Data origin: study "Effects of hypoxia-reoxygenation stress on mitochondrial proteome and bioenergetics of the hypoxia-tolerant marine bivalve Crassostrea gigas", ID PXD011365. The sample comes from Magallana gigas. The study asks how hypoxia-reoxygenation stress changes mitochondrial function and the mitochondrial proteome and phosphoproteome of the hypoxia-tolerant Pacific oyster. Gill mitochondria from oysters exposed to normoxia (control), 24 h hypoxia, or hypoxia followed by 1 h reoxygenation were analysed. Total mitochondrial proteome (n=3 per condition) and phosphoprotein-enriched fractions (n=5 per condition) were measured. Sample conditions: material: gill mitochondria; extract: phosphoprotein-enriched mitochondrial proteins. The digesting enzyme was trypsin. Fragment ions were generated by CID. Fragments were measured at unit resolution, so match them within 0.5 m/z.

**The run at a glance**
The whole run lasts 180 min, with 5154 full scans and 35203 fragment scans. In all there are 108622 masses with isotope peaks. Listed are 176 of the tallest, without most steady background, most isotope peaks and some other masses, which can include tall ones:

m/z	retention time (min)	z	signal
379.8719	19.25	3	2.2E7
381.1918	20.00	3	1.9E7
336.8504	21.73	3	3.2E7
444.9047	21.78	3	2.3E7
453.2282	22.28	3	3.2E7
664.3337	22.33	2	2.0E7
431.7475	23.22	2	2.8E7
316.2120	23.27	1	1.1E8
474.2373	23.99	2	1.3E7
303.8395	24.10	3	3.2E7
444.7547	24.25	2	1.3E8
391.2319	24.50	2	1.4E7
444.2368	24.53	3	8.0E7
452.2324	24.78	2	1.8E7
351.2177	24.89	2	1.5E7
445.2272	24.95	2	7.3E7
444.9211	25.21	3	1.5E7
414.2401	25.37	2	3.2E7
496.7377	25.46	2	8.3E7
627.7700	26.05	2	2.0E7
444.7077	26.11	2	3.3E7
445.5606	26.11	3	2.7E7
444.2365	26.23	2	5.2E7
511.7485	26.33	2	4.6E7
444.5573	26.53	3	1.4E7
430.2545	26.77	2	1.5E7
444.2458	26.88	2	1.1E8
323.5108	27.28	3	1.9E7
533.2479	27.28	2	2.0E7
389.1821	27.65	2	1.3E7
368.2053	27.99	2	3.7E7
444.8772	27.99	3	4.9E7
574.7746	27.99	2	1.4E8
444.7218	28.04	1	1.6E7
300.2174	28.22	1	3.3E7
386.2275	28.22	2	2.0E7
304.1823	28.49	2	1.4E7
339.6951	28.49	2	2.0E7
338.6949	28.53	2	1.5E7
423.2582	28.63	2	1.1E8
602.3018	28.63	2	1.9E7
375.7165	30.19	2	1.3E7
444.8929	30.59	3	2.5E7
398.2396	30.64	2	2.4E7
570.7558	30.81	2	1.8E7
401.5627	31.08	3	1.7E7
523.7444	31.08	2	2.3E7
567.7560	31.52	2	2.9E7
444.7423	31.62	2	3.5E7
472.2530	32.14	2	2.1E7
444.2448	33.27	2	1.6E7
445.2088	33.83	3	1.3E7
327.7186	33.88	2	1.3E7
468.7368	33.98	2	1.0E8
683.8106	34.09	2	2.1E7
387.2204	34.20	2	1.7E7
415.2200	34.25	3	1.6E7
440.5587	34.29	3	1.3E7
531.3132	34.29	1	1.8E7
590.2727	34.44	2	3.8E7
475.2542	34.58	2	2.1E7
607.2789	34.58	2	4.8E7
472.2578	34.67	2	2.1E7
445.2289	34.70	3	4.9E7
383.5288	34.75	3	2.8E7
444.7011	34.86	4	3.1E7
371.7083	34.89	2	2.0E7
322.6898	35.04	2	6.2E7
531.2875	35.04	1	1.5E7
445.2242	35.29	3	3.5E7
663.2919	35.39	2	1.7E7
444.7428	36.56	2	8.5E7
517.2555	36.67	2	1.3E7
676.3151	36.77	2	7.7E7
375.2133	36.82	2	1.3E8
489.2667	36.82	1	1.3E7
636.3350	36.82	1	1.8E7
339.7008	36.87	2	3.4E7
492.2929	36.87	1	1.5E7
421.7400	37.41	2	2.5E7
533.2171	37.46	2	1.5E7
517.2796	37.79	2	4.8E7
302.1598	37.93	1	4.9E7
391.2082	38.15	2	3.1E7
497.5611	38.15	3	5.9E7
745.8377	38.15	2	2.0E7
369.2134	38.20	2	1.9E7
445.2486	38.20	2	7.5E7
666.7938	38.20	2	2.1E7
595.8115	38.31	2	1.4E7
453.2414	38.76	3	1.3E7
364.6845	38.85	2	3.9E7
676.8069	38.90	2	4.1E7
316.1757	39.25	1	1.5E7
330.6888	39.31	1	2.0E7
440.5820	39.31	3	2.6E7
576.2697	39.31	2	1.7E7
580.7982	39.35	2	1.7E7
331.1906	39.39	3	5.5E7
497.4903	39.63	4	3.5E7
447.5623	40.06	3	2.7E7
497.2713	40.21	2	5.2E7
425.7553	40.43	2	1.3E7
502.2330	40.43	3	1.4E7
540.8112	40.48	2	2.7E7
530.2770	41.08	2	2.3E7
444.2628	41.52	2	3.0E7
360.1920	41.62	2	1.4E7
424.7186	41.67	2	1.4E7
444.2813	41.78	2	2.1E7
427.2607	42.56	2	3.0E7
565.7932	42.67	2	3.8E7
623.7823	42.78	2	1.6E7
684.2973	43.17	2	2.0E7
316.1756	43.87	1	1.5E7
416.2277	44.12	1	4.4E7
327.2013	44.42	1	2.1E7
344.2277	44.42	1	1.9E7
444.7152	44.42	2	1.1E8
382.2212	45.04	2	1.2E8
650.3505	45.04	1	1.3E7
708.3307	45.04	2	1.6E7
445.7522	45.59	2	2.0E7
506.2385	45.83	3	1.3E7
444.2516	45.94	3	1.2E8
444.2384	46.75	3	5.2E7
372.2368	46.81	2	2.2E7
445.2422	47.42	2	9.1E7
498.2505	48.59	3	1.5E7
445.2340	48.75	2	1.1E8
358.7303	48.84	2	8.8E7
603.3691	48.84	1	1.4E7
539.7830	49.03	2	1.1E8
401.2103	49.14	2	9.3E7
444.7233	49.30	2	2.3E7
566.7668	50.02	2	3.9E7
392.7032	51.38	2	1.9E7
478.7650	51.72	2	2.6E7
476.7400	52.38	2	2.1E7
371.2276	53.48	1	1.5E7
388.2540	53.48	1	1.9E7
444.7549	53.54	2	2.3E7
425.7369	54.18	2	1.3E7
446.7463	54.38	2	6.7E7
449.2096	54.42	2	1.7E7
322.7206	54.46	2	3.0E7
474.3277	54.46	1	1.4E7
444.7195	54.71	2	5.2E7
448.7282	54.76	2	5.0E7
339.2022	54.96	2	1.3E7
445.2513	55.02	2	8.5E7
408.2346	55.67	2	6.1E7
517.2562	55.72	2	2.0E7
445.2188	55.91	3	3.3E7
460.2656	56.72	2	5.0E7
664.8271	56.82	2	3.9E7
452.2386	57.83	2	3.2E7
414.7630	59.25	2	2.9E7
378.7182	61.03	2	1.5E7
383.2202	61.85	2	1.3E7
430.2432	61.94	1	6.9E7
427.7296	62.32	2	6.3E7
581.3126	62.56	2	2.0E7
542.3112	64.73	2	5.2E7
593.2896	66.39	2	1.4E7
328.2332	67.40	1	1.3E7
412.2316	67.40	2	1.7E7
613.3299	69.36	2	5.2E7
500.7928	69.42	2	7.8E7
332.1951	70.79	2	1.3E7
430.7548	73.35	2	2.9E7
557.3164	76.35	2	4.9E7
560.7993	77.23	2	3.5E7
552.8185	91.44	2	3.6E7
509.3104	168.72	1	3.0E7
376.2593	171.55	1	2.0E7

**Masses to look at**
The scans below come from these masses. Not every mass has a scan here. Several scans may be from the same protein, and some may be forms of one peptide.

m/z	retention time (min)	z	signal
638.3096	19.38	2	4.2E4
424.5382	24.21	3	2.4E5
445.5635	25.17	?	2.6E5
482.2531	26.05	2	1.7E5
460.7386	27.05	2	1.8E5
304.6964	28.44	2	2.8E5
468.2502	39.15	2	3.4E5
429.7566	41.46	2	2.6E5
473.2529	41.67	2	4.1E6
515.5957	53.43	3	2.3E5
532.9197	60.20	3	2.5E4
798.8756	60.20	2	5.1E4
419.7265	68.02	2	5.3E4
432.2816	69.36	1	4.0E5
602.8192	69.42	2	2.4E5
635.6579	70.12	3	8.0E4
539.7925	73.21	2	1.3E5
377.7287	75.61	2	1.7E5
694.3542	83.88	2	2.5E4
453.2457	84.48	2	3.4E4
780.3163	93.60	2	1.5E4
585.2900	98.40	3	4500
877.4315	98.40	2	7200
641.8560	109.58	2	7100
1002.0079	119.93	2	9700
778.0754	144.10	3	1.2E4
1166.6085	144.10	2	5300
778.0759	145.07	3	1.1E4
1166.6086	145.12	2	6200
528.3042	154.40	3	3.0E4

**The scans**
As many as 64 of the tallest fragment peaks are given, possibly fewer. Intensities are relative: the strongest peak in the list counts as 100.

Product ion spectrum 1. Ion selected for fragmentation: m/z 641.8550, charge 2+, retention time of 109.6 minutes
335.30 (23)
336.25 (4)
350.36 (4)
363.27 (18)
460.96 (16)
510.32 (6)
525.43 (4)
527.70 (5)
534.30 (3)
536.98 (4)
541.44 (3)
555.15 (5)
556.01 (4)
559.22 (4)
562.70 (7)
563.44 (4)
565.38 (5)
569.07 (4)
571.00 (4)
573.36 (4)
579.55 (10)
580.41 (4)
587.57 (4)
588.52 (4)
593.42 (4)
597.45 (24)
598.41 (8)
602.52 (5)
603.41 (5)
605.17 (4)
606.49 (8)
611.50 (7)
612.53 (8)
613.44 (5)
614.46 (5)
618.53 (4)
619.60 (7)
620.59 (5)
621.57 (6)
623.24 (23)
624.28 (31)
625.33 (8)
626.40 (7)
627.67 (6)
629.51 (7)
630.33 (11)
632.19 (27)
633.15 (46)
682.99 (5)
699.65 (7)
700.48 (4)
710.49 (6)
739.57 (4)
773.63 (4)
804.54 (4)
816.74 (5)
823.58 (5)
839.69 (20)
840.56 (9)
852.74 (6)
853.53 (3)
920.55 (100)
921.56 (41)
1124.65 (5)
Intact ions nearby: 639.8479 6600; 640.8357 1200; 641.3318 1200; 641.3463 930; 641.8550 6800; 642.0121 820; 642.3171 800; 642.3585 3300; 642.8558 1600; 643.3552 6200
Rank 1: ASGFPLSLYVTK (99%)
Source protein: Metaxin-1 (CGI_10005723, K1PP76, Magallana gigas)
Assigned peaks:
y4+ 510.32
y5+ 623.24
y6+ 710.49
y7+ 823.58
y8+ 920.55
y8++ 460.96
y10+ 1124.65
b4+ 363.27
b6+ 573.36
y11-H2O++ 597.45
a4+ 335.30
y11++ or y5-NH3+ 606.49
precursor-H2O++ 633.15
y8+ isotope 921.56

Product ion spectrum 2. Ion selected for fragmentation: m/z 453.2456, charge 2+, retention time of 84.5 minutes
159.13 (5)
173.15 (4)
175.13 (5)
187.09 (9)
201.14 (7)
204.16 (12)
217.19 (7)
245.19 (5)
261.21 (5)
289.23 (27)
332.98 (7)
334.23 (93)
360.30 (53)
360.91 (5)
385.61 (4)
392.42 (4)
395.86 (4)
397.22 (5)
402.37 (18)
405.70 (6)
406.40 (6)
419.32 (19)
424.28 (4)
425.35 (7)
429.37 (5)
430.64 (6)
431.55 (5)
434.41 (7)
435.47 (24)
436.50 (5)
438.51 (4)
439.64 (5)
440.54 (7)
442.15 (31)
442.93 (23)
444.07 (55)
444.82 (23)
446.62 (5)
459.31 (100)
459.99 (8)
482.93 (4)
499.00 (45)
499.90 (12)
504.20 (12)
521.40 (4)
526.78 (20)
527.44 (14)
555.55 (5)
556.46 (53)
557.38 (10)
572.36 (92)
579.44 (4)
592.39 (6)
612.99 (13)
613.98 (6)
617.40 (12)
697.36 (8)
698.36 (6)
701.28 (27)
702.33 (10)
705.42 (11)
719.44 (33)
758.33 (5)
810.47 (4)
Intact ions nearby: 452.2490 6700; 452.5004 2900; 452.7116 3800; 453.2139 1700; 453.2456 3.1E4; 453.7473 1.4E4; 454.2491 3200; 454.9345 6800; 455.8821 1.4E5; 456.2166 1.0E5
Rank 1: DAFLGLNR (99%)
Source protein: Carboxypeptidase N subunit 2 (CGI_10017147, K1QFS5, Magallana gigas)
Assigned peaks:
y1+ 175.13
y2+ 289.23
y3+ 402.37
y4+ 459.31
y5+ 572.36
y6+ 719.44
y6++ 360.30
y7++ 395.86
b2+ 187.09
b3+ 334.23
b5+ 504.20
b6+ 617.40
a2+ 159.13
a4+ 419.32
precursor-H2O++ 444.07

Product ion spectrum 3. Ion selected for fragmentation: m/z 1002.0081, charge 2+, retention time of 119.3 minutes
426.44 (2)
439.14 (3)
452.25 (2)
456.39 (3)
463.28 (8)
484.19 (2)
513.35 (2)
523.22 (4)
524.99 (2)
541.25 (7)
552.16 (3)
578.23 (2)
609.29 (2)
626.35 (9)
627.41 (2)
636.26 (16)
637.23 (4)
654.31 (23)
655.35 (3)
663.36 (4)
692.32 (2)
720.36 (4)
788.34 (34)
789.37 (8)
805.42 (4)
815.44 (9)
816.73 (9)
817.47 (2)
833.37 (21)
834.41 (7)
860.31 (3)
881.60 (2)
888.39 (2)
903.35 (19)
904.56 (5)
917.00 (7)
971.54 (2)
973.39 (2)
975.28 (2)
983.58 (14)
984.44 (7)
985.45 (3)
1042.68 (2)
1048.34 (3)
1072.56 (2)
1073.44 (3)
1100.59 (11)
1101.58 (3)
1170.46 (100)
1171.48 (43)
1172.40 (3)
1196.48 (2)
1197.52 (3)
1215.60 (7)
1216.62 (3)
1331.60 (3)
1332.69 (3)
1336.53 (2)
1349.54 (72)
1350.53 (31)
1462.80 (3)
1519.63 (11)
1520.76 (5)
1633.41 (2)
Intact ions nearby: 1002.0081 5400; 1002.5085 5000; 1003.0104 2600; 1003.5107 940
Rank 1: none found

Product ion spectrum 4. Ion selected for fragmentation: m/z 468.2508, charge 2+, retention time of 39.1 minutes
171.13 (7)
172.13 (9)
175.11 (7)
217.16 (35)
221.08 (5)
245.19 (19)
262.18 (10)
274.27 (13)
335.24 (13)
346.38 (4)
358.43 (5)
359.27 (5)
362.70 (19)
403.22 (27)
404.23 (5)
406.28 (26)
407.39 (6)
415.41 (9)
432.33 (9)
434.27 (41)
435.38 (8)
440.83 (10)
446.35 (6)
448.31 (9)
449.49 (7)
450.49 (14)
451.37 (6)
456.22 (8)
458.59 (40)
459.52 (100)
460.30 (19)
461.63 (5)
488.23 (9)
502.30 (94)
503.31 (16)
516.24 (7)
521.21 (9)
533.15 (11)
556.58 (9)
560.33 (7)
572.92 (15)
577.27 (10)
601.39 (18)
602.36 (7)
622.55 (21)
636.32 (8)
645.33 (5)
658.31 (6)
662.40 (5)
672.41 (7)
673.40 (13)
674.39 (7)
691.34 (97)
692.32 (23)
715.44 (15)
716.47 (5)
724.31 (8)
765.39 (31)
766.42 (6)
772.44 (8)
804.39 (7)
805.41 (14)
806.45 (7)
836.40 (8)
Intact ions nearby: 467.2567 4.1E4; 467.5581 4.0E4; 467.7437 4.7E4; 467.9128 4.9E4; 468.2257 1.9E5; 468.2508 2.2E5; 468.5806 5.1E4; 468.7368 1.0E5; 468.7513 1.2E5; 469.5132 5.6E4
Rank 1: YGNVVEVR (99%)
Source protein: Ras GTPase-activating protein-binding protein 2 (CGI_10005086, K1QEJ0, Magallana gigas)
Assigned peaks:
y1+ 175.11
y2+ 274.27
y3+ 403.22
y4+ 502.30
y5+ 601.39
y6+ 715.44
y6++ 358.43
y7+ 772.44
b2+ 221.08
b3+ 335.24
b4+ 434.27
b5+ 533.15
b6+ 662.40
b5-NH3+ 516.24
b6-NH3+ 645.33
a4+ 406.28
precursor-H2O++ 459.52
y3+ isotope 404.23
b4+ isotope 435.38
y4+ isotope 503.31
y5+ isotope 602.36
y6+ isotope 716.47

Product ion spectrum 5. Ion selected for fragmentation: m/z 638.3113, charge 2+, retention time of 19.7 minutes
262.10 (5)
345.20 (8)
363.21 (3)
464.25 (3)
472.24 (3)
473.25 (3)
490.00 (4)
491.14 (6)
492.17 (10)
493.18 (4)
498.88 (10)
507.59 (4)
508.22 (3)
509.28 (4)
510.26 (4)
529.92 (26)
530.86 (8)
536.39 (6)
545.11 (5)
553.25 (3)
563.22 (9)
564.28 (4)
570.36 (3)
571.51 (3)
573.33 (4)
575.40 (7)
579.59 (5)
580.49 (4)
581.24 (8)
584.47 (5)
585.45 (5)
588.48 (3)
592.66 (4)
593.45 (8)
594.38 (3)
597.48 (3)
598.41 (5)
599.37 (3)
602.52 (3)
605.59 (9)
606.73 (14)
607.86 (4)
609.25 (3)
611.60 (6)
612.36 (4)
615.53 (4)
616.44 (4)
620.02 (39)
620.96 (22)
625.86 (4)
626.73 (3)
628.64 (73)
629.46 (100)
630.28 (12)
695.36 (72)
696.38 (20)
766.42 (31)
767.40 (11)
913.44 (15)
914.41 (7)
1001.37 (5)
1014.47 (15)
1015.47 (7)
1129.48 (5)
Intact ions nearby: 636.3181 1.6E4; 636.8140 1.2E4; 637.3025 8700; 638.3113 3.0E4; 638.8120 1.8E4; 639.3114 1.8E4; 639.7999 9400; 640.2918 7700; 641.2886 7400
Rank 1: C[Carbamidomethyl]TTFAPSHVQK (99%)
Source protein: Mitochondrial import receptor subunit TOM70 (CGI_10009693, K1R9P5, Magallana gigas)
Assigned peaks:
y5+ 598.41
y6+ 695.36
y7+ 766.42
y8+ 913.44
y9+ 1014.47
b2+ 262.10
b3+ 363.21
b4+ 510.26
b5+ 581.24
b9+ 1001.37
b10+ 1129.48
y9-H2O++ 498.88
b3-H2O+ 345.20
b4-H2O+ 492.17
b5-H2O+ 563.22
a5+ 553.25
precursor-H2O++ 629.46
b4-H2O+ isotope 493.18
b5-H2O+ isotope 564.28
y6+ isotope 696.38
y7+ isotope 767.40
y8+ isotope 914.41
y9+ isotope 1015.47

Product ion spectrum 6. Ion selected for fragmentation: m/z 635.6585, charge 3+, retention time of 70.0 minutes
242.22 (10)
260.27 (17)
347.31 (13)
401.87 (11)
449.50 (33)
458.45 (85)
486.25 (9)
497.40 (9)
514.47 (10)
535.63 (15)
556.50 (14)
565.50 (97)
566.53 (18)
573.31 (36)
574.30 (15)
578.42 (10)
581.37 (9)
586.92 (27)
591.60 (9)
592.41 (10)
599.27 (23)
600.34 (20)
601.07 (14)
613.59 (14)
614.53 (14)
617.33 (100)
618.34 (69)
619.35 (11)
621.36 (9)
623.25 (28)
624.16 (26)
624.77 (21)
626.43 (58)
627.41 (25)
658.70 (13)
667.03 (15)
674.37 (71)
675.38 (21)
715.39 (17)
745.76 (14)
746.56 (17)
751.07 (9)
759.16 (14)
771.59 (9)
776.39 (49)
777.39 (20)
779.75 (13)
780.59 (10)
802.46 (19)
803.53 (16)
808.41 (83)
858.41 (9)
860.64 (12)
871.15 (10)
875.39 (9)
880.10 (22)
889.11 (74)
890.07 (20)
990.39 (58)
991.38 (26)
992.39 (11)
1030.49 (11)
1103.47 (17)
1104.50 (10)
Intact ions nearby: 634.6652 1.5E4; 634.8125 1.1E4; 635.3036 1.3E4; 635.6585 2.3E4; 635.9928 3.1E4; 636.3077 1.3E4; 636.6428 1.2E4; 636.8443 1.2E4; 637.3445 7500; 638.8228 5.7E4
Rank 1: KGNDFVDVDLKTPEAEK (99%)
Source protein: Uncharacterized protein (A0A8W8N1S0, Magallana gigas)
Assigned peaks:
y3+ 347.31
y5+ 573.31
y6+ 674.37
y7+ 802.46
y7++ 401.87
y8++ 458.45
y9+ 1030.49
y10++ 565.50
y15++ 860.64
y16++ 889.11
b7+ 776.39
b8+ 875.39
b9+ 990.39
b10+ 1103.47
b12++ 667.03
b13++ 715.39
b16++ or y16-H2O++ 880.10
y5+ isotope 574.30
y6+ isotope 675.38
b7+ isotope 777.39
b9+ isotope 991.38
b10+ isotope 1104.50

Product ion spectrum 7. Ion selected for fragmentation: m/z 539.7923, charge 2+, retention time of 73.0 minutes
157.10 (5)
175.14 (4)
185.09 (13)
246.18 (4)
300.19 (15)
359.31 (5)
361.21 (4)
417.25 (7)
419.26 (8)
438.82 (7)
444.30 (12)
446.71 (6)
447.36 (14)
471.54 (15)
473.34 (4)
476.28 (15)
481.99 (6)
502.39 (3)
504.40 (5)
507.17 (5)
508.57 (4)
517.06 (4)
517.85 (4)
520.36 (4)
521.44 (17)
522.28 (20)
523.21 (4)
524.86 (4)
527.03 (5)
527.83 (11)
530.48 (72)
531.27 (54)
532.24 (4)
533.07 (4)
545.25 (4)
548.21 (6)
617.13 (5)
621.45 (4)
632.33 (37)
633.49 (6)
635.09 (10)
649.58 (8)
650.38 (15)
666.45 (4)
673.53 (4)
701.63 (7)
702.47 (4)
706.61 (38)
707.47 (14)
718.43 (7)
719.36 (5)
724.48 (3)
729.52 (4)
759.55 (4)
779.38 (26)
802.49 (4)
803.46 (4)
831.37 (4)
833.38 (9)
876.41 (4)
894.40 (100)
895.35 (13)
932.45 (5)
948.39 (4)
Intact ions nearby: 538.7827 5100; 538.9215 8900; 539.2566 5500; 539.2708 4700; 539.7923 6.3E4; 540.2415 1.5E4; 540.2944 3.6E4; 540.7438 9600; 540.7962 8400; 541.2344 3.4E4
Rank 1: AIDFTSPVTK (99%)
Source protein: Pyridine nucleotide-disulfide oxidoreductase domain-containing protein 2 (A0A8W8IF88, Magallana gigas)
Assigned peaks:
y4+ 444.30
y6+ 632.33
y7+ 779.38
y8+ 894.40
b2+ 185.09
b3+ 300.19
b5+ 548.21
b8+ 831.37
b9+ 932.45
y8-H2O+ 876.41
a2+ 157.10
a4+ 419.26
precursor-H2O++ 530.48
y6+ isotope 633.49
y8+ isotope 895.35

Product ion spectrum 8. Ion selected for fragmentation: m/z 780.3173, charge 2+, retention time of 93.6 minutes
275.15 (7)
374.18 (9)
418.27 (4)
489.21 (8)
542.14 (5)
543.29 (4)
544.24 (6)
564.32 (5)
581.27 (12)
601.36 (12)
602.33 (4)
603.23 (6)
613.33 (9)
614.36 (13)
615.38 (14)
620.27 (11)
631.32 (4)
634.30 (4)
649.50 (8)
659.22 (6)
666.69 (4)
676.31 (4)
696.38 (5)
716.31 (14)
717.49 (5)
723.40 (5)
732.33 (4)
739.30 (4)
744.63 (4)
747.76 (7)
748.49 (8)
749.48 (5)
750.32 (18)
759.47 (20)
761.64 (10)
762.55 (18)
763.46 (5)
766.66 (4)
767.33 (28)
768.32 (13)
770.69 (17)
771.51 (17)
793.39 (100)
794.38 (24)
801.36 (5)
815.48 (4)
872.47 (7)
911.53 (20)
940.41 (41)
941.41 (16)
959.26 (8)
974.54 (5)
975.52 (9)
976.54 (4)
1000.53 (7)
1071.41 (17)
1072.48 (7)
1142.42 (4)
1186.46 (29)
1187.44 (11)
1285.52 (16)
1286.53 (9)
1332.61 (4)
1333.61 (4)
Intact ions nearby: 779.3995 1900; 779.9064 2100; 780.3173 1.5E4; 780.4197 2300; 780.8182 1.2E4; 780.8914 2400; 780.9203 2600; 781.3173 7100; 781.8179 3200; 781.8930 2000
Rank 1: NC[Carbamidomethyl]VDMFPDYGDAR (99%)
Source protein: Mitochondrial import receptor subunit TOM70 (CGI_10009693, K1R9P5, Magallana gigas)
Assigned peaks:
y4+ 418.27
y5+ 581.27
y6+ 696.38
y7+ 793.39
y8+ 940.41
y9+ 1071.41
y10+ 1186.46
y11+ 1285.52
y12++ 723.40
b2+ 275.15
b3+ 374.18
b4+ 489.21
b5+ 620.27
b6+ 767.33
b9+ 1142.42
y5-NH3+ 564.32
b5-NH3+ 603.23
b6-NH3+ 750.32
a6+ 739.30
b6+ isotope 768.32
y7+ isotope 794.38
y8+ isotope 941.41
y9+ isotope 1072.48
y10+ isotope 1187.44
y11+ isotope 1286.53

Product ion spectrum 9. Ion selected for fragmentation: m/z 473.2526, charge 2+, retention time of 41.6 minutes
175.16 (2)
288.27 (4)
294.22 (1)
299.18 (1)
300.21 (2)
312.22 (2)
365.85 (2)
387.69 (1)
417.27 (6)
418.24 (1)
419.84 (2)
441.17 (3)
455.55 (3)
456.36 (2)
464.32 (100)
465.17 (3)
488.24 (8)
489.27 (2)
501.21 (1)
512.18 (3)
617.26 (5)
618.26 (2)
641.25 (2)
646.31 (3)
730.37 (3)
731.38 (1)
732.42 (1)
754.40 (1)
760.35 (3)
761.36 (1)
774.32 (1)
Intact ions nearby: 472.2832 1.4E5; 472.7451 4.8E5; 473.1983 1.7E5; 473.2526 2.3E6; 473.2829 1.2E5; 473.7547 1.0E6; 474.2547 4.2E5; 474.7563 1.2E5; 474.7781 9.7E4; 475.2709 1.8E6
Rank 1: not identified

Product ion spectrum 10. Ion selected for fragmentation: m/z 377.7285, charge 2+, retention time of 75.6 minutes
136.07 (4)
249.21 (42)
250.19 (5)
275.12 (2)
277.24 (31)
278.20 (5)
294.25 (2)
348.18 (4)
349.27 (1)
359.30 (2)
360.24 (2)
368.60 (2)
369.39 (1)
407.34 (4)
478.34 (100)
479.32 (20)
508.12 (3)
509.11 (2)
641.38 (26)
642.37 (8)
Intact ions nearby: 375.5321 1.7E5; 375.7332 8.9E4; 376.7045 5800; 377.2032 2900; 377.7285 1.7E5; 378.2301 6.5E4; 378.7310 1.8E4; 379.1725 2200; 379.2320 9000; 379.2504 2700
Rank 1: none found

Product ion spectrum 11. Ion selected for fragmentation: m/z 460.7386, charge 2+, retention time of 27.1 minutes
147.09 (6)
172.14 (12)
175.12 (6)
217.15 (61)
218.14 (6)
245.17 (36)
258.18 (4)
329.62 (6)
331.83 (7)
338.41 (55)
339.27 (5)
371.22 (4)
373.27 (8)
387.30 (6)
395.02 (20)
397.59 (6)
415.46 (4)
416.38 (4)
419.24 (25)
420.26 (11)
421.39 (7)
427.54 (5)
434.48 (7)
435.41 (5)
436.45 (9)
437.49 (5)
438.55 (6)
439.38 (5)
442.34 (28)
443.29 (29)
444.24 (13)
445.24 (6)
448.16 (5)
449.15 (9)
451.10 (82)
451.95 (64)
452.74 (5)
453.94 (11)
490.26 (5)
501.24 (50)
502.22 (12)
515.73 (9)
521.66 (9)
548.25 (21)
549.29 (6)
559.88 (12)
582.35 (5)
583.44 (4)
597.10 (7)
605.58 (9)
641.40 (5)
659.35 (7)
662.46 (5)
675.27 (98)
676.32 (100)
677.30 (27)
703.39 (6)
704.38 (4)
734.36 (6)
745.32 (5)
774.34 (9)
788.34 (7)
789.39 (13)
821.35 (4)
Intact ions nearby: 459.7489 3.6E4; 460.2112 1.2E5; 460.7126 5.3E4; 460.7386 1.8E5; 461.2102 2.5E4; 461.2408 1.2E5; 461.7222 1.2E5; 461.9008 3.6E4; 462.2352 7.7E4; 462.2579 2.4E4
Rank 1: MLQQC[Carbamidomethyl]IK (70%)
Source protein: All-trans-retinol 13,14-reductase (A0A8W8K630, Magallana gigas), if the peptide is right
Assigned peaks:
y1+ 147.09
y3+ 420.26
y4+ 548.25
y5+ 676.32
y6+ 789.39
b2+ 245.17
b3+ 373.27
b4+ 501.24
b6+ 774.34
y5-NH3+ 659.35
a2+ 217.15
b4+ isotope 502.22
y4+ isotope 549.29
y5+ isotope 677.30

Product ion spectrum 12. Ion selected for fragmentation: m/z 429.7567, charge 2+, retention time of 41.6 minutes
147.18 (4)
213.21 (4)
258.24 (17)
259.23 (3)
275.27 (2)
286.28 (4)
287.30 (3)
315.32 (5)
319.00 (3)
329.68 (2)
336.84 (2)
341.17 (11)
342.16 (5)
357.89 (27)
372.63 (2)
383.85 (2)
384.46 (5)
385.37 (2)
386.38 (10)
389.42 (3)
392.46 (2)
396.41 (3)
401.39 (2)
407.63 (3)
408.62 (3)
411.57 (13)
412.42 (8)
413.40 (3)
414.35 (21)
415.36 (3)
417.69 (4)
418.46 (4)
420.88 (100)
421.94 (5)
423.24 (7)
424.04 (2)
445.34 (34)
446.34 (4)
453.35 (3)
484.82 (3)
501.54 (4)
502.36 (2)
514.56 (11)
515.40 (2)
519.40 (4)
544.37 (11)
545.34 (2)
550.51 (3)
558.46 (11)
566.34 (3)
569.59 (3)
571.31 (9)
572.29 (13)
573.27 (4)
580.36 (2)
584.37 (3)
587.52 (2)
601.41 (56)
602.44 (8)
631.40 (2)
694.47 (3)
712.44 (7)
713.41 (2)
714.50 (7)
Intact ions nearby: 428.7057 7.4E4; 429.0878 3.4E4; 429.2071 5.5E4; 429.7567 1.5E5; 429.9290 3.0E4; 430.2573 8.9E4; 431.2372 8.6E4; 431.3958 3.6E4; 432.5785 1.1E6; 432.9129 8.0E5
Rank 1: SGLGVGLQK (99%)
Source protein: Glutamate [NMDA] receptor subunit 1 (CGI_10009660, K1P6C7, Magallana gigas)
Assigned peaks:
y1+ 147.18
y2+ 275.27
y4+ 445.34
y5+ 544.37
y6+ 601.41
y7+ 714.50
y7++ 357.89
b3+ 258.24
b4+ 315.32
b5+ 414.35
b8+ 712.44
b6-H2O+ 453.35
b7-H2O+ 566.34
b8-H2O+ 694.47
y8++ or a5+ 386.38
precursor-H2O++ 420.88
b5+ isotope 415.36
y4+ isotope 446.34
y5+ isotope 545.34
y6+ isotope 602.44
b8+ isotope 713.41

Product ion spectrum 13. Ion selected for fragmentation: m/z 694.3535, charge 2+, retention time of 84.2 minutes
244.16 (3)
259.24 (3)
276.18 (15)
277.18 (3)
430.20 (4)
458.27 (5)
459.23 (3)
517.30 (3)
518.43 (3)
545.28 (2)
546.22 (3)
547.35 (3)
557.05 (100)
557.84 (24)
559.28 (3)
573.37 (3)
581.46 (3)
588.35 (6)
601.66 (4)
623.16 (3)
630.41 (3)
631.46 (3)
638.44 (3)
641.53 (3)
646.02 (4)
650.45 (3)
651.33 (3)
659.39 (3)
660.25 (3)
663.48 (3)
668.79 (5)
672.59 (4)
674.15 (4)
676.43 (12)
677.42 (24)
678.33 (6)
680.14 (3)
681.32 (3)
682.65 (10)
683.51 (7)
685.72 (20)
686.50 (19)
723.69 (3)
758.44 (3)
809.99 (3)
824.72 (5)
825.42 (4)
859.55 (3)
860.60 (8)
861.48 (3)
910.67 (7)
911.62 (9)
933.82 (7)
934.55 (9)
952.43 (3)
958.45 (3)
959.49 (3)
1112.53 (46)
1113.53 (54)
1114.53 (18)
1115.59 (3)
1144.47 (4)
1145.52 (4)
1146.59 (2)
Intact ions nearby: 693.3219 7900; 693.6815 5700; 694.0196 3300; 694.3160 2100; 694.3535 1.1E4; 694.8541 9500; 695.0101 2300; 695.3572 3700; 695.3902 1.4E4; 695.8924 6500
Rank 1: FQPQEQISWPK (99%)
Source protein: Cupin-like domain-containing protein (CGI_10020336, K1R3C7, Magallana gigas)
Assigned peaks:
y2+ 244.16
y3+ 430.20
y4+ 517.30
y9+ 1112.53
y9++ 557.05
b2+ 276.18
b8+ 958.45
b9+ 1144.47

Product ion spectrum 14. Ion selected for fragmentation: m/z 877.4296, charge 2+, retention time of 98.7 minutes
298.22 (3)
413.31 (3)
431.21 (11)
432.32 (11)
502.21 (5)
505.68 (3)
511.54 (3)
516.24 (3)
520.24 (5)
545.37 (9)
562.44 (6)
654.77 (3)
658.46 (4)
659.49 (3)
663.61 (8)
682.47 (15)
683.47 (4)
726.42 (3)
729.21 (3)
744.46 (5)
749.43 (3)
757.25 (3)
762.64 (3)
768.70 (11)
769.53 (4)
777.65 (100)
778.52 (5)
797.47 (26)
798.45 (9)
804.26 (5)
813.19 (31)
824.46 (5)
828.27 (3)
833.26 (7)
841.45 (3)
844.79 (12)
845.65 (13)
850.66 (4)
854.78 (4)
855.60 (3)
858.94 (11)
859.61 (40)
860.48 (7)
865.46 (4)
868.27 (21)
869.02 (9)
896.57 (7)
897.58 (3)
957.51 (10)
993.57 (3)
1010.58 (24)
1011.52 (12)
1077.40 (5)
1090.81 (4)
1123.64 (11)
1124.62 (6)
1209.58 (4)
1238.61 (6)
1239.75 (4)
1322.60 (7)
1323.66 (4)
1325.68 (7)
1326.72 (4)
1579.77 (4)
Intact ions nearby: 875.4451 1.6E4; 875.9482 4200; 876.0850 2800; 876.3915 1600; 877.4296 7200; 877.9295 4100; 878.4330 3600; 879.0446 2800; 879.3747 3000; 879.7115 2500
Rank 1: [Acetyl]-SAPMSDINVDHLSAVR (99%)
Source protein: Cytosolic Fe-S cluster assembly factor NUBP2 homolog (CGI_10021663, K1R9S5, Magallana gigas)
Assigned peaks:
y4+ 432.32
y5+ 545.37
y6+ 682.47
y7+ 797.47
y8+ 896.57
y9+ 1010.58
y10+ 1123.64
y10++ 562.44
y11+ 1238.61
y12+ 1325.68
y12++ 663.61
y14++ 777.65
y15++ 813.19
b3+ 298.22
b5+ 516.24
b7+ 744.46
b9+ 957.51
b11+ 1209.58
b12+ 1322.60
b15+ 1579.77
y9-NH3+ 993.57
y14-H2O++ 768.70
b7-H2O+ 726.42
b8-NH3+ 841.45
precursor-H2O++ 868.27
y6+ isotope 683.47
y7+ isotope 798.45
y8+ isotope 897.58
y9+ isotope 1011.52
y10+ isotope 1124.62
y11+ isotope 1239.75
b12+ isotope 1323.66
y12+ isotope 1326.72

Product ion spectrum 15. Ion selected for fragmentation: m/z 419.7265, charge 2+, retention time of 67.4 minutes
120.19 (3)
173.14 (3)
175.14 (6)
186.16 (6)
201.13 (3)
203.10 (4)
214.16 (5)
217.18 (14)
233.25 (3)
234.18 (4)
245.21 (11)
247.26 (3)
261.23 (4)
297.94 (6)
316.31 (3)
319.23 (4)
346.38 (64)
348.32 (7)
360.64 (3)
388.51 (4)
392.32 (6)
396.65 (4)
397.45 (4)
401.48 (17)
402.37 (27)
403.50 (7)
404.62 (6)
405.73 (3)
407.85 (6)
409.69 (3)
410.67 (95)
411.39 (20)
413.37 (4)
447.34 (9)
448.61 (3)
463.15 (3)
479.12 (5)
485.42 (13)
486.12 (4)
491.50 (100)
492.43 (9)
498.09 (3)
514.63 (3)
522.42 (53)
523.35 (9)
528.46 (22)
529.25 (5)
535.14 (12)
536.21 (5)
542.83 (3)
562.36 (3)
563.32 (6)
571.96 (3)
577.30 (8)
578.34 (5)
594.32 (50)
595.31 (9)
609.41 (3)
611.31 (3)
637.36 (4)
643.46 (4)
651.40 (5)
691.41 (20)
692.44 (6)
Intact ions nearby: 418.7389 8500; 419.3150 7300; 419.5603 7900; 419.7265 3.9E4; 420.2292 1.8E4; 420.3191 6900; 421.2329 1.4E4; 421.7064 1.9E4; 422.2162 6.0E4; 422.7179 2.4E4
Rank 1: FPFVSNK (99%)
Source protein: All-trans-retinol 13,14-reductase (A0A8W8K630, Magallana gigas)
Assigned peaks:
y2+ 261.23
y3+ 348.32
y4+ 447.34
y5+ 594.32
y6+ 691.41
y6++ 346.38
b2+ 245.21
b3+ 392.32
b4+ 491.50
b6+ 692.44
y5-NH3+ 577.30
a2+ 217.18
precursor-H2O++ 410.67
b4+ isotope 492.43
y5+ isotope 595.31

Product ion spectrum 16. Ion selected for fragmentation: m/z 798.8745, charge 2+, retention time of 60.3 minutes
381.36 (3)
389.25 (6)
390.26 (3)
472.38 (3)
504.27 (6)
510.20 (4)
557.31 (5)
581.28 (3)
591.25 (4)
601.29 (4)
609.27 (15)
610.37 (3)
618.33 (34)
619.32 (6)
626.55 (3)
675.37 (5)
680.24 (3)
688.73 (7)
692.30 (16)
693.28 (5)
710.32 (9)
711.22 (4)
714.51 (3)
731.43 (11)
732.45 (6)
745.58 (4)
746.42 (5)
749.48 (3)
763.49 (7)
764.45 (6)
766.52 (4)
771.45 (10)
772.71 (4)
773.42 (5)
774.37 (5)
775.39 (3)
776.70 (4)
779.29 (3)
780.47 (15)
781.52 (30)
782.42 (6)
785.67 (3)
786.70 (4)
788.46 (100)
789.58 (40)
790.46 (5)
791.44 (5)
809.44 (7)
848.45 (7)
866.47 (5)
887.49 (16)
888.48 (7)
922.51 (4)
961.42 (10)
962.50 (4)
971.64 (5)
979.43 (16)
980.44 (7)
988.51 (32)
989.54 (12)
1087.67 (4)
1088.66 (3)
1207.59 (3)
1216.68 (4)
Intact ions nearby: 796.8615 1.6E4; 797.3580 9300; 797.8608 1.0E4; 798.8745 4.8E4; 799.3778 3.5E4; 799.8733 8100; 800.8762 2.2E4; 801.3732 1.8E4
Rank 1: GYC[Carbamidomethyl]EVTVGINNSQR (99%)
Source protein: Uncharacterized protein (A0A8W8N1S0, Magallana gigas)
Assigned peaks:
y3+ 390.26
y4+ 504.27
y5+ 618.33
y6+ 731.43
y7+ 788.46
y8+ 887.49
y9+ 988.51
y10+ 1087.67
y11+ 1216.68
b4+ 510.20
b5+ 609.27
b6+ 710.32
b7+ 809.44
b8+ 866.47
b9+ 979.43
b11+ 1207.59
y5-NH3+ 601.29
y7-NH3+ 771.45
b5-H2O+ 591.25
b6-H2O+ 692.30
b7-H2O+ 791.44
b8-H2O+ 848.45
b9-H2O+ 961.42
a5+ 581.28
b5+ isotope 610.37
y5+ isotope 619.32
b6-H2O+ isotope 693.28
b6+ isotope 711.22
y6+ isotope 732.45
y7+ isotope 789.58
y8+ isotope 888.48
b9-H2O+ isotope 962.50
b9+ isotope 980.44
y9+ isotope 989.54
y10+ isotope 1088.66

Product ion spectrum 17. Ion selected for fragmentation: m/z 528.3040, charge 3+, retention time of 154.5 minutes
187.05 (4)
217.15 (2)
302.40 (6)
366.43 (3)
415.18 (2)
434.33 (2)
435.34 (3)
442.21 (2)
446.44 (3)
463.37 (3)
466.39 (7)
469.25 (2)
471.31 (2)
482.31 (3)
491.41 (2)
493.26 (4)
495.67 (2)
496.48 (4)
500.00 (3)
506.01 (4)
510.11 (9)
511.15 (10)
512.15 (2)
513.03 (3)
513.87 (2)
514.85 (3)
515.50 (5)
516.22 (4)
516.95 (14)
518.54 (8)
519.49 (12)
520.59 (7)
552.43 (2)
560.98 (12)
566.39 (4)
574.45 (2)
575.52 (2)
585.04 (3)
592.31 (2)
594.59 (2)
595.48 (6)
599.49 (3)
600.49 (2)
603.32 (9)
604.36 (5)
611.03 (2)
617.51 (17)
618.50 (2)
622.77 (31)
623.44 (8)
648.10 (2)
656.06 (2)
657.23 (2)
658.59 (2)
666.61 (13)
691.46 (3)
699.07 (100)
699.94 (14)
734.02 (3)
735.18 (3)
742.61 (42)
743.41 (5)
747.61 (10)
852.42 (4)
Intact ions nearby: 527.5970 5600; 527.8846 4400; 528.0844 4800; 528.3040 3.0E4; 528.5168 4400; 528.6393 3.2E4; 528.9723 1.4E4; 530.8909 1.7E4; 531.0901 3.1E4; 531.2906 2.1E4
Rank 1: VSYIEFLKPFALR (99%)
Source protein: EF-hand calcium-binding domain-containing protein 6 (CGI_10014601, K1PYF0, Magallana gigas)
Assigned peaks:
y5+ 603.32
y6++ 366.43
y8++ 496.48
y9++ 560.98
y10++ 617.51
y11++ 699.07
y12++ 742.61
b2+ 187.05
b4+ 463.37
b5+ 592.31
b7+ 852.42
y5+ isotope 604.36

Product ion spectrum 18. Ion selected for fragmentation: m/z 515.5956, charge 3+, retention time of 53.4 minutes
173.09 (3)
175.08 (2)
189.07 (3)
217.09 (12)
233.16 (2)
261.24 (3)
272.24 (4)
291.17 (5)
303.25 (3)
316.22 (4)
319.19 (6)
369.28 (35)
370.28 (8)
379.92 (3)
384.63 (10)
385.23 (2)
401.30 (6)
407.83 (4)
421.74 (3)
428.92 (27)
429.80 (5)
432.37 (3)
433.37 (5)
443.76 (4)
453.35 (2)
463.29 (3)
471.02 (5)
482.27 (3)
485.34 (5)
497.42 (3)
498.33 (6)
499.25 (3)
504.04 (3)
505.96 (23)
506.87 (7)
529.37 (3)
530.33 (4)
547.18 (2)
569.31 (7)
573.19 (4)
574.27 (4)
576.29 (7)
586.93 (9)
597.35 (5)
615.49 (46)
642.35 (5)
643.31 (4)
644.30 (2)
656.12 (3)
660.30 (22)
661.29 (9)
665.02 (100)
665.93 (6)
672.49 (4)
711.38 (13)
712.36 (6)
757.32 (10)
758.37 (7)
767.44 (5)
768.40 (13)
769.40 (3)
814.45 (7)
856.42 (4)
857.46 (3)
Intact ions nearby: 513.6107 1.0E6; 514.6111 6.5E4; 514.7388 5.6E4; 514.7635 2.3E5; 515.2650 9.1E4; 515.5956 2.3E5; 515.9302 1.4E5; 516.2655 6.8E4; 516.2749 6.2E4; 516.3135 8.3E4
Rank 1: SEVGMTHNILTNTK (99%)
Source protein: EF-hand calcium-binding domain-containing protein 6 (CGI_10014601, K1PYF0, Magallana gigas)
Assigned peaks:
y4+ 463.29
y5+ 576.29
y10++ 586.93
y11++ 615.49
y12++ 665.02
b2+ 217.09
b3+ 316.22
b8+ 856.42
b8++ 428.92
a2+ 189.07

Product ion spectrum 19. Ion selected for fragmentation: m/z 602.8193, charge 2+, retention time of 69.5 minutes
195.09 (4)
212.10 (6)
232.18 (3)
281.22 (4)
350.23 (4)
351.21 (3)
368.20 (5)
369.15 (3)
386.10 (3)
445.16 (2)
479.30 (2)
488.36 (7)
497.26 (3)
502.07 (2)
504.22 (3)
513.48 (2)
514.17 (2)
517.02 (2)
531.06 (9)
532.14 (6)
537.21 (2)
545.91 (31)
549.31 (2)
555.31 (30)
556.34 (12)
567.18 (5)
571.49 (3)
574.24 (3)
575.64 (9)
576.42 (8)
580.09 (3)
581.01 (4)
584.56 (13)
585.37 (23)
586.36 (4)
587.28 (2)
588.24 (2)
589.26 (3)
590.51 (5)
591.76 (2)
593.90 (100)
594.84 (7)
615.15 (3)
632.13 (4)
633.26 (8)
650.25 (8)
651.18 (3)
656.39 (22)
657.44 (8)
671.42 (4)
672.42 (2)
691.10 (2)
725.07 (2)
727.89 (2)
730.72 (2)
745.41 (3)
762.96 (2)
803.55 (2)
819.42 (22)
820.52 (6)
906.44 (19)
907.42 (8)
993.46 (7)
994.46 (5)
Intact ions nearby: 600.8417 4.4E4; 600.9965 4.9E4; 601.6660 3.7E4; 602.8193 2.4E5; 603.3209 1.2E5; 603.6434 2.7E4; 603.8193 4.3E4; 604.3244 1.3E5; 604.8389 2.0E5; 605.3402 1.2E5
Rank 1: NPSSYTPLLGR (99%)
Source protein: Pyridine nucleotide-disulfide oxidoreductase domain-containing protein 2 (A0A8W8IF88, Magallana gigas)
Assigned peaks:
y2+ 232.18
y5+ 555.31
y6+ 656.39
y7+ 819.42
y8+ 906.44
y9+ 993.46
y9++ 497.26
y10++ 545.91
b2+ 212.10
b4+ 386.10
b5+ 549.31
b6+ 650.25
b2-NH3+ 195.09
b4-H2O+ 368.20
b5-H2O+ 531.06
b6-H2O+ 632.13
b6-NH3+ 633.26
precursor-H2O++ 593.90
y5+ isotope 556.34
b6+ isotope 651.18
y6+ isotope 657.44
y7+ isotope 820.52
y8+ isotope 907.42
y9+ isotope 994.46

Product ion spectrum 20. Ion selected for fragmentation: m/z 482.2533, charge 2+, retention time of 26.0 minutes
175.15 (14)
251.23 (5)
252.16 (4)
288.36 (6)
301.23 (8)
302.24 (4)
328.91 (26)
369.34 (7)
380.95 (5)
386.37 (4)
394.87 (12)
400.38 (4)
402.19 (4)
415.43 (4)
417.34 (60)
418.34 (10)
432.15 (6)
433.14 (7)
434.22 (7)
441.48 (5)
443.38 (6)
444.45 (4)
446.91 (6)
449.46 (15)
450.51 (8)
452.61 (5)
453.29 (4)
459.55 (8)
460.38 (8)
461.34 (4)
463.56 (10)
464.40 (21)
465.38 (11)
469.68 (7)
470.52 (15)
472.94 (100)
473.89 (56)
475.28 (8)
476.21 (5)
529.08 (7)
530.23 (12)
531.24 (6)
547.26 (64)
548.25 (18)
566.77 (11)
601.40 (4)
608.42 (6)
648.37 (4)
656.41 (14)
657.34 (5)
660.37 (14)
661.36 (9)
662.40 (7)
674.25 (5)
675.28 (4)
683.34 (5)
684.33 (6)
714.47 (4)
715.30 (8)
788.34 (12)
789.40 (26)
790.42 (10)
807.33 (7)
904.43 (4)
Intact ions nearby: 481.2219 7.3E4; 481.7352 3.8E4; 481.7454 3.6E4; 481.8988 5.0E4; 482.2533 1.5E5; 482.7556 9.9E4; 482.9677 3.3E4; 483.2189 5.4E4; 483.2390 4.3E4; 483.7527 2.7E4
Rank 1: RFQDIER (95%)
Source protein: EF-hand calcium-binding domain-containing protein 6 (CGI_10014601, K1PYF0, Magallana gigas)
Assigned peaks:
y1+ 175.15
y3+ 417.34
y6+ 807.33
b4+ 547.26
b6+ 789.40
b4-NH3+ 530.23
y5+ or b5+ 660.37
precursor-H2O++ 472.94
y3+ isotope 418.34
b4-NH3+ isotope 531.24
b4+ isotope 548.25

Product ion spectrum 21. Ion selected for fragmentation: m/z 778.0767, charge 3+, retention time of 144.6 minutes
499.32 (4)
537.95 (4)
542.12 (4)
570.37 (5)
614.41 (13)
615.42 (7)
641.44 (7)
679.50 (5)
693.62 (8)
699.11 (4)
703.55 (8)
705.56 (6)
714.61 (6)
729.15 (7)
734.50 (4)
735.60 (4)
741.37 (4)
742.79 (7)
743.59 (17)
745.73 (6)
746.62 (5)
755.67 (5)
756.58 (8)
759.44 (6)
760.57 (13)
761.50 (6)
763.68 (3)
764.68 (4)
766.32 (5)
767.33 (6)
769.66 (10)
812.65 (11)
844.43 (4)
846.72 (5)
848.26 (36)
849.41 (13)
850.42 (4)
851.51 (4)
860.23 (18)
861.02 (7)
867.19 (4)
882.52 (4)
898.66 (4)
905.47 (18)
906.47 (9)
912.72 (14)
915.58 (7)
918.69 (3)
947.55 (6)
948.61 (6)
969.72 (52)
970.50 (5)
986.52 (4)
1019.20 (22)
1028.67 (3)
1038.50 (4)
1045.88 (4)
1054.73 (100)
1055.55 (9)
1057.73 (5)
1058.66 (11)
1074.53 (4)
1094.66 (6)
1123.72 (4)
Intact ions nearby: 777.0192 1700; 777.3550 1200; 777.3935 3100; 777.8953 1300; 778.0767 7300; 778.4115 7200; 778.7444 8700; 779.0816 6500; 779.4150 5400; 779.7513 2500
Rank 1: LVEEVADSGPGLAFVAYPEGIAK (90%)
Source protein: Transporter (CGI_10012490, K1QN64, Magallana gigas)
Assigned peaks:
y6+ 614.41
y8+ 848.26
y9+ 947.55
y10+ 1094.66
b5+ 570.37
b6+ 641.44
b7+ 756.58
b11+ 1054.73
b14++ 693.62
b17++ 860.23
y7-NH3+ 760.57
b16-H2O++ 769.66
y6+ isotope 615.42
y7-NH3+ isotope 761.50
y8+ isotope 849.41
b11+ isotope 1055.55

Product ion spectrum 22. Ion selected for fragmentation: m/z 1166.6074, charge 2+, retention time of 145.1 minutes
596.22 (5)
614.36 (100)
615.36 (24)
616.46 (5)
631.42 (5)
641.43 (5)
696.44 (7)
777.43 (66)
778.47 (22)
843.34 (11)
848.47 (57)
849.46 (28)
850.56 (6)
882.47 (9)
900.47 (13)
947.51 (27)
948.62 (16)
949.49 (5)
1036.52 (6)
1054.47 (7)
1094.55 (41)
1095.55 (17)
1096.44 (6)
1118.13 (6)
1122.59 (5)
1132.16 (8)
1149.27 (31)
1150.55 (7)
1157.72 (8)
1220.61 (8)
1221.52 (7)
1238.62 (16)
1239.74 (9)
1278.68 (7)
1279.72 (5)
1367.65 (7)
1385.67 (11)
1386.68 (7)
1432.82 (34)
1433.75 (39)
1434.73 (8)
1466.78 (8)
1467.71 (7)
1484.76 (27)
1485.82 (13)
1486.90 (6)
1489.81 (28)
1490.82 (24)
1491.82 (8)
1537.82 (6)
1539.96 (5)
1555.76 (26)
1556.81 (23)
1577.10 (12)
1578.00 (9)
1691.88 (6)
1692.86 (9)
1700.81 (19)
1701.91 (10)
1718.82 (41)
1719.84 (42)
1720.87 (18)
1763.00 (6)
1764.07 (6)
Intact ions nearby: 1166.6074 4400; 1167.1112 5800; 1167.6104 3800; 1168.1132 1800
Same neutral mass as scan 21, at another charge. Recurring here: that scan's b6+, b11+, y6+, y8+, y9+ and y10+.
Rank 1: LVEEVADSGPGLAFVAYPEGIAK (99%)
Source protein: Transporter (CGI_10012490, K1QN64, Magallana gigas)
Assigned peaks:
y6+ 614.36
y7+ 777.43
y8+ 848.47
y9+ 947.51
y10+ 1094.55
y12+ 1278.68
y14+ 1432.82
y15+ 1489.81
y17+ 1691.88
y18+ 1763.00
b6+ 641.43
b8+ 843.34
b9+ 900.47
b11+ 1054.47
b13+ 1238.62
b14+ 1385.67
b15+ 1484.76
b16+ 1555.76
b17+ 1718.82
b9-H2O+ 882.47
b11-H2O+ 1036.52
b12-NH3+ 1150.55
b13-H2O+ 1220.61
b14-H2O+ 1367.65
b15-H2O+ 1466.78
b16-H2O+ 1537.82
b17-H2O+ 1700.81
precursor-H2O++ 1157.72
y6+ isotope 615.36
y7+ isotope 778.47
y8+ isotope 849.46
y9+ isotope 948.62
y10+ isotope 1095.55
b13-H2O+ isotope 1221.52
b13+ isotope 1239.74
y12+ isotope 1279.72
b14+ isotope 1386.68
b15-H2O+ isotope 1467.71
b15+ isotope 1485.82
y15+ isotope 1490.82
b16+ isotope 1556.81
b17-H2O+ isotope 1701.91
b17+ isotope 1719.84
y18+ isotope 1764.07

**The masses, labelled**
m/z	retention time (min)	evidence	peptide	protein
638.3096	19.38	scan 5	C[Carbamidomethyl]TTFAPSHVQK	Mitochondrial import receptor subunit TOM70 (K1R9P5)
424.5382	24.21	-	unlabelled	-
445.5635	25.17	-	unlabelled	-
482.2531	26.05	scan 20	RFQDIER	EF-hand calcium-binding domain-containing protein 6 (K1PYF0)
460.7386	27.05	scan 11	MLQQC[Carbamidomethyl]IK (uncertain)	All-trans-retinol 13,14-reductase (A0A8W8K630), if the peptide is right
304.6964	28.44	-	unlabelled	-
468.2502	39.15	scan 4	YGNVVEVR	Ras GTPase-activating protein-binding protein 2 (K1QEJ0)
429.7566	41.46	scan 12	SGLGVGLQK	Glutamate [NMDA] receptor subunit 1 (K1P6C7)
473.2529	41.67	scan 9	unlabelled	-
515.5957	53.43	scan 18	SEVGMTHNILTNTK	EF-hand calcium-binding domain-containing protein 6 (K1PYF0)
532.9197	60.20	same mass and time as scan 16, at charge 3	GYC[Carbamidomethyl]EVTVGINNSQR	Uncharacterized protein (A0A8W8N1S0)
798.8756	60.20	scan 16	GYC[Carbamidomethyl]EVTVGINNSQR	Uncharacterized protein (A0A8W8N1S0)
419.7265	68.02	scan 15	FPFVSNK	All-trans-retinol 13,14-reductase (A0A8W8K630)
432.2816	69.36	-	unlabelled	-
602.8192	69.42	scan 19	NPSSYTPLLGR	Pyridine nucleotide-disulfide oxidoreductase domain-containing protein 2 (A0A8W8IF88)
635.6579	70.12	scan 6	KGNDFVDVDLKTPEAEK	Uncharacterized protein (A0A8W8N1S0)
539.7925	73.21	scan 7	AIDFTSPVTK	Pyridine nucleotide-disulfide oxidoreductase domain-containing protein 2 (A0A8W8IF88)
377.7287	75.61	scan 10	unlabelled	-
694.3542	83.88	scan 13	FQPQEQISWPK	Cupin-like domain-containing protein (K1R3C7)
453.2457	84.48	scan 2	DAFLGLNR	Carboxypeptidase N subunit 2 (K1QFS5)
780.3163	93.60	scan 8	NC[Carbamidomethyl]VDMFPDYGDAR	Mitochondrial import receptor subunit TOM70 (K1R9P5)
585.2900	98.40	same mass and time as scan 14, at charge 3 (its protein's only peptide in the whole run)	[Acetyl]-SAPMSDINVDHLSAVR	Cytosolic Fe-S cluster assembly factor NUBP2 homolog (K1R9S5) (rests on one peptide)
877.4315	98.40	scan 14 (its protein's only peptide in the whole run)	[Acetyl]-SAPMSDINVDHLSAVR	Cytosolic Fe-S cluster assembly factor NUBP2 homolog (K1R9S5) (rests on one peptide)
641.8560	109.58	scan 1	ASGFPLSLYVTK	Metaxin-1 (K1PP76)
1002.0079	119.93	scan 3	unlabelled	-
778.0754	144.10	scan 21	LVEEVADSGPGLAFVAYPEGIAK	Transporter (K1QN64)
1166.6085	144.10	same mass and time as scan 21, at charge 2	LVEEVADSGPGLAFVAYPEGIAK	Transporter (K1QN64)
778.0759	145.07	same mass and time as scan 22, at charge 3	LVEEVADSGPGLAFVAYPEGIAK	Transporter (K1QN64)
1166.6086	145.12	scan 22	LVEEVADSGPGLAFVAYPEGIAK	Transporter (K1QN64)
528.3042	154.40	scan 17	VSYIEFLKPFALR	EF-hand calcium-binding domain-containing protein 6 (K1PYF0)

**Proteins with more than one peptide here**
- Scans 5 and 8: 2 peptides of Mitochondrial import receptor subunit TOM70 (CGI_10009693, K1R9P5, Magallana gigas). These scans cover residues 400-410 and 439-451 of its 587 residues.
- Scans 6 and 16: 2 peptides of Uncharacterized protein (A0A8W8N1S0, Magallana gigas). These scans cover residues 75-88 and 328-344 of its 354 residues.
- Scans 7 and 19: 2 peptides of Pyridine nucleotide-disulfide oxidoreductase domain-containing protein 2 (A0A8W8IF88, Magallana gigas). These scans cover residues 123-133 and 371-380 of its 584 residues.
- Scans 17, 18 and 20: 3 peptides of EF-hand calcium-binding domain-containing protein 6 (CGI_10014601, K1PYF0, Magallana gigas). These scans cover residues 466-479, 652-658 and 822-834 of its 958 residues.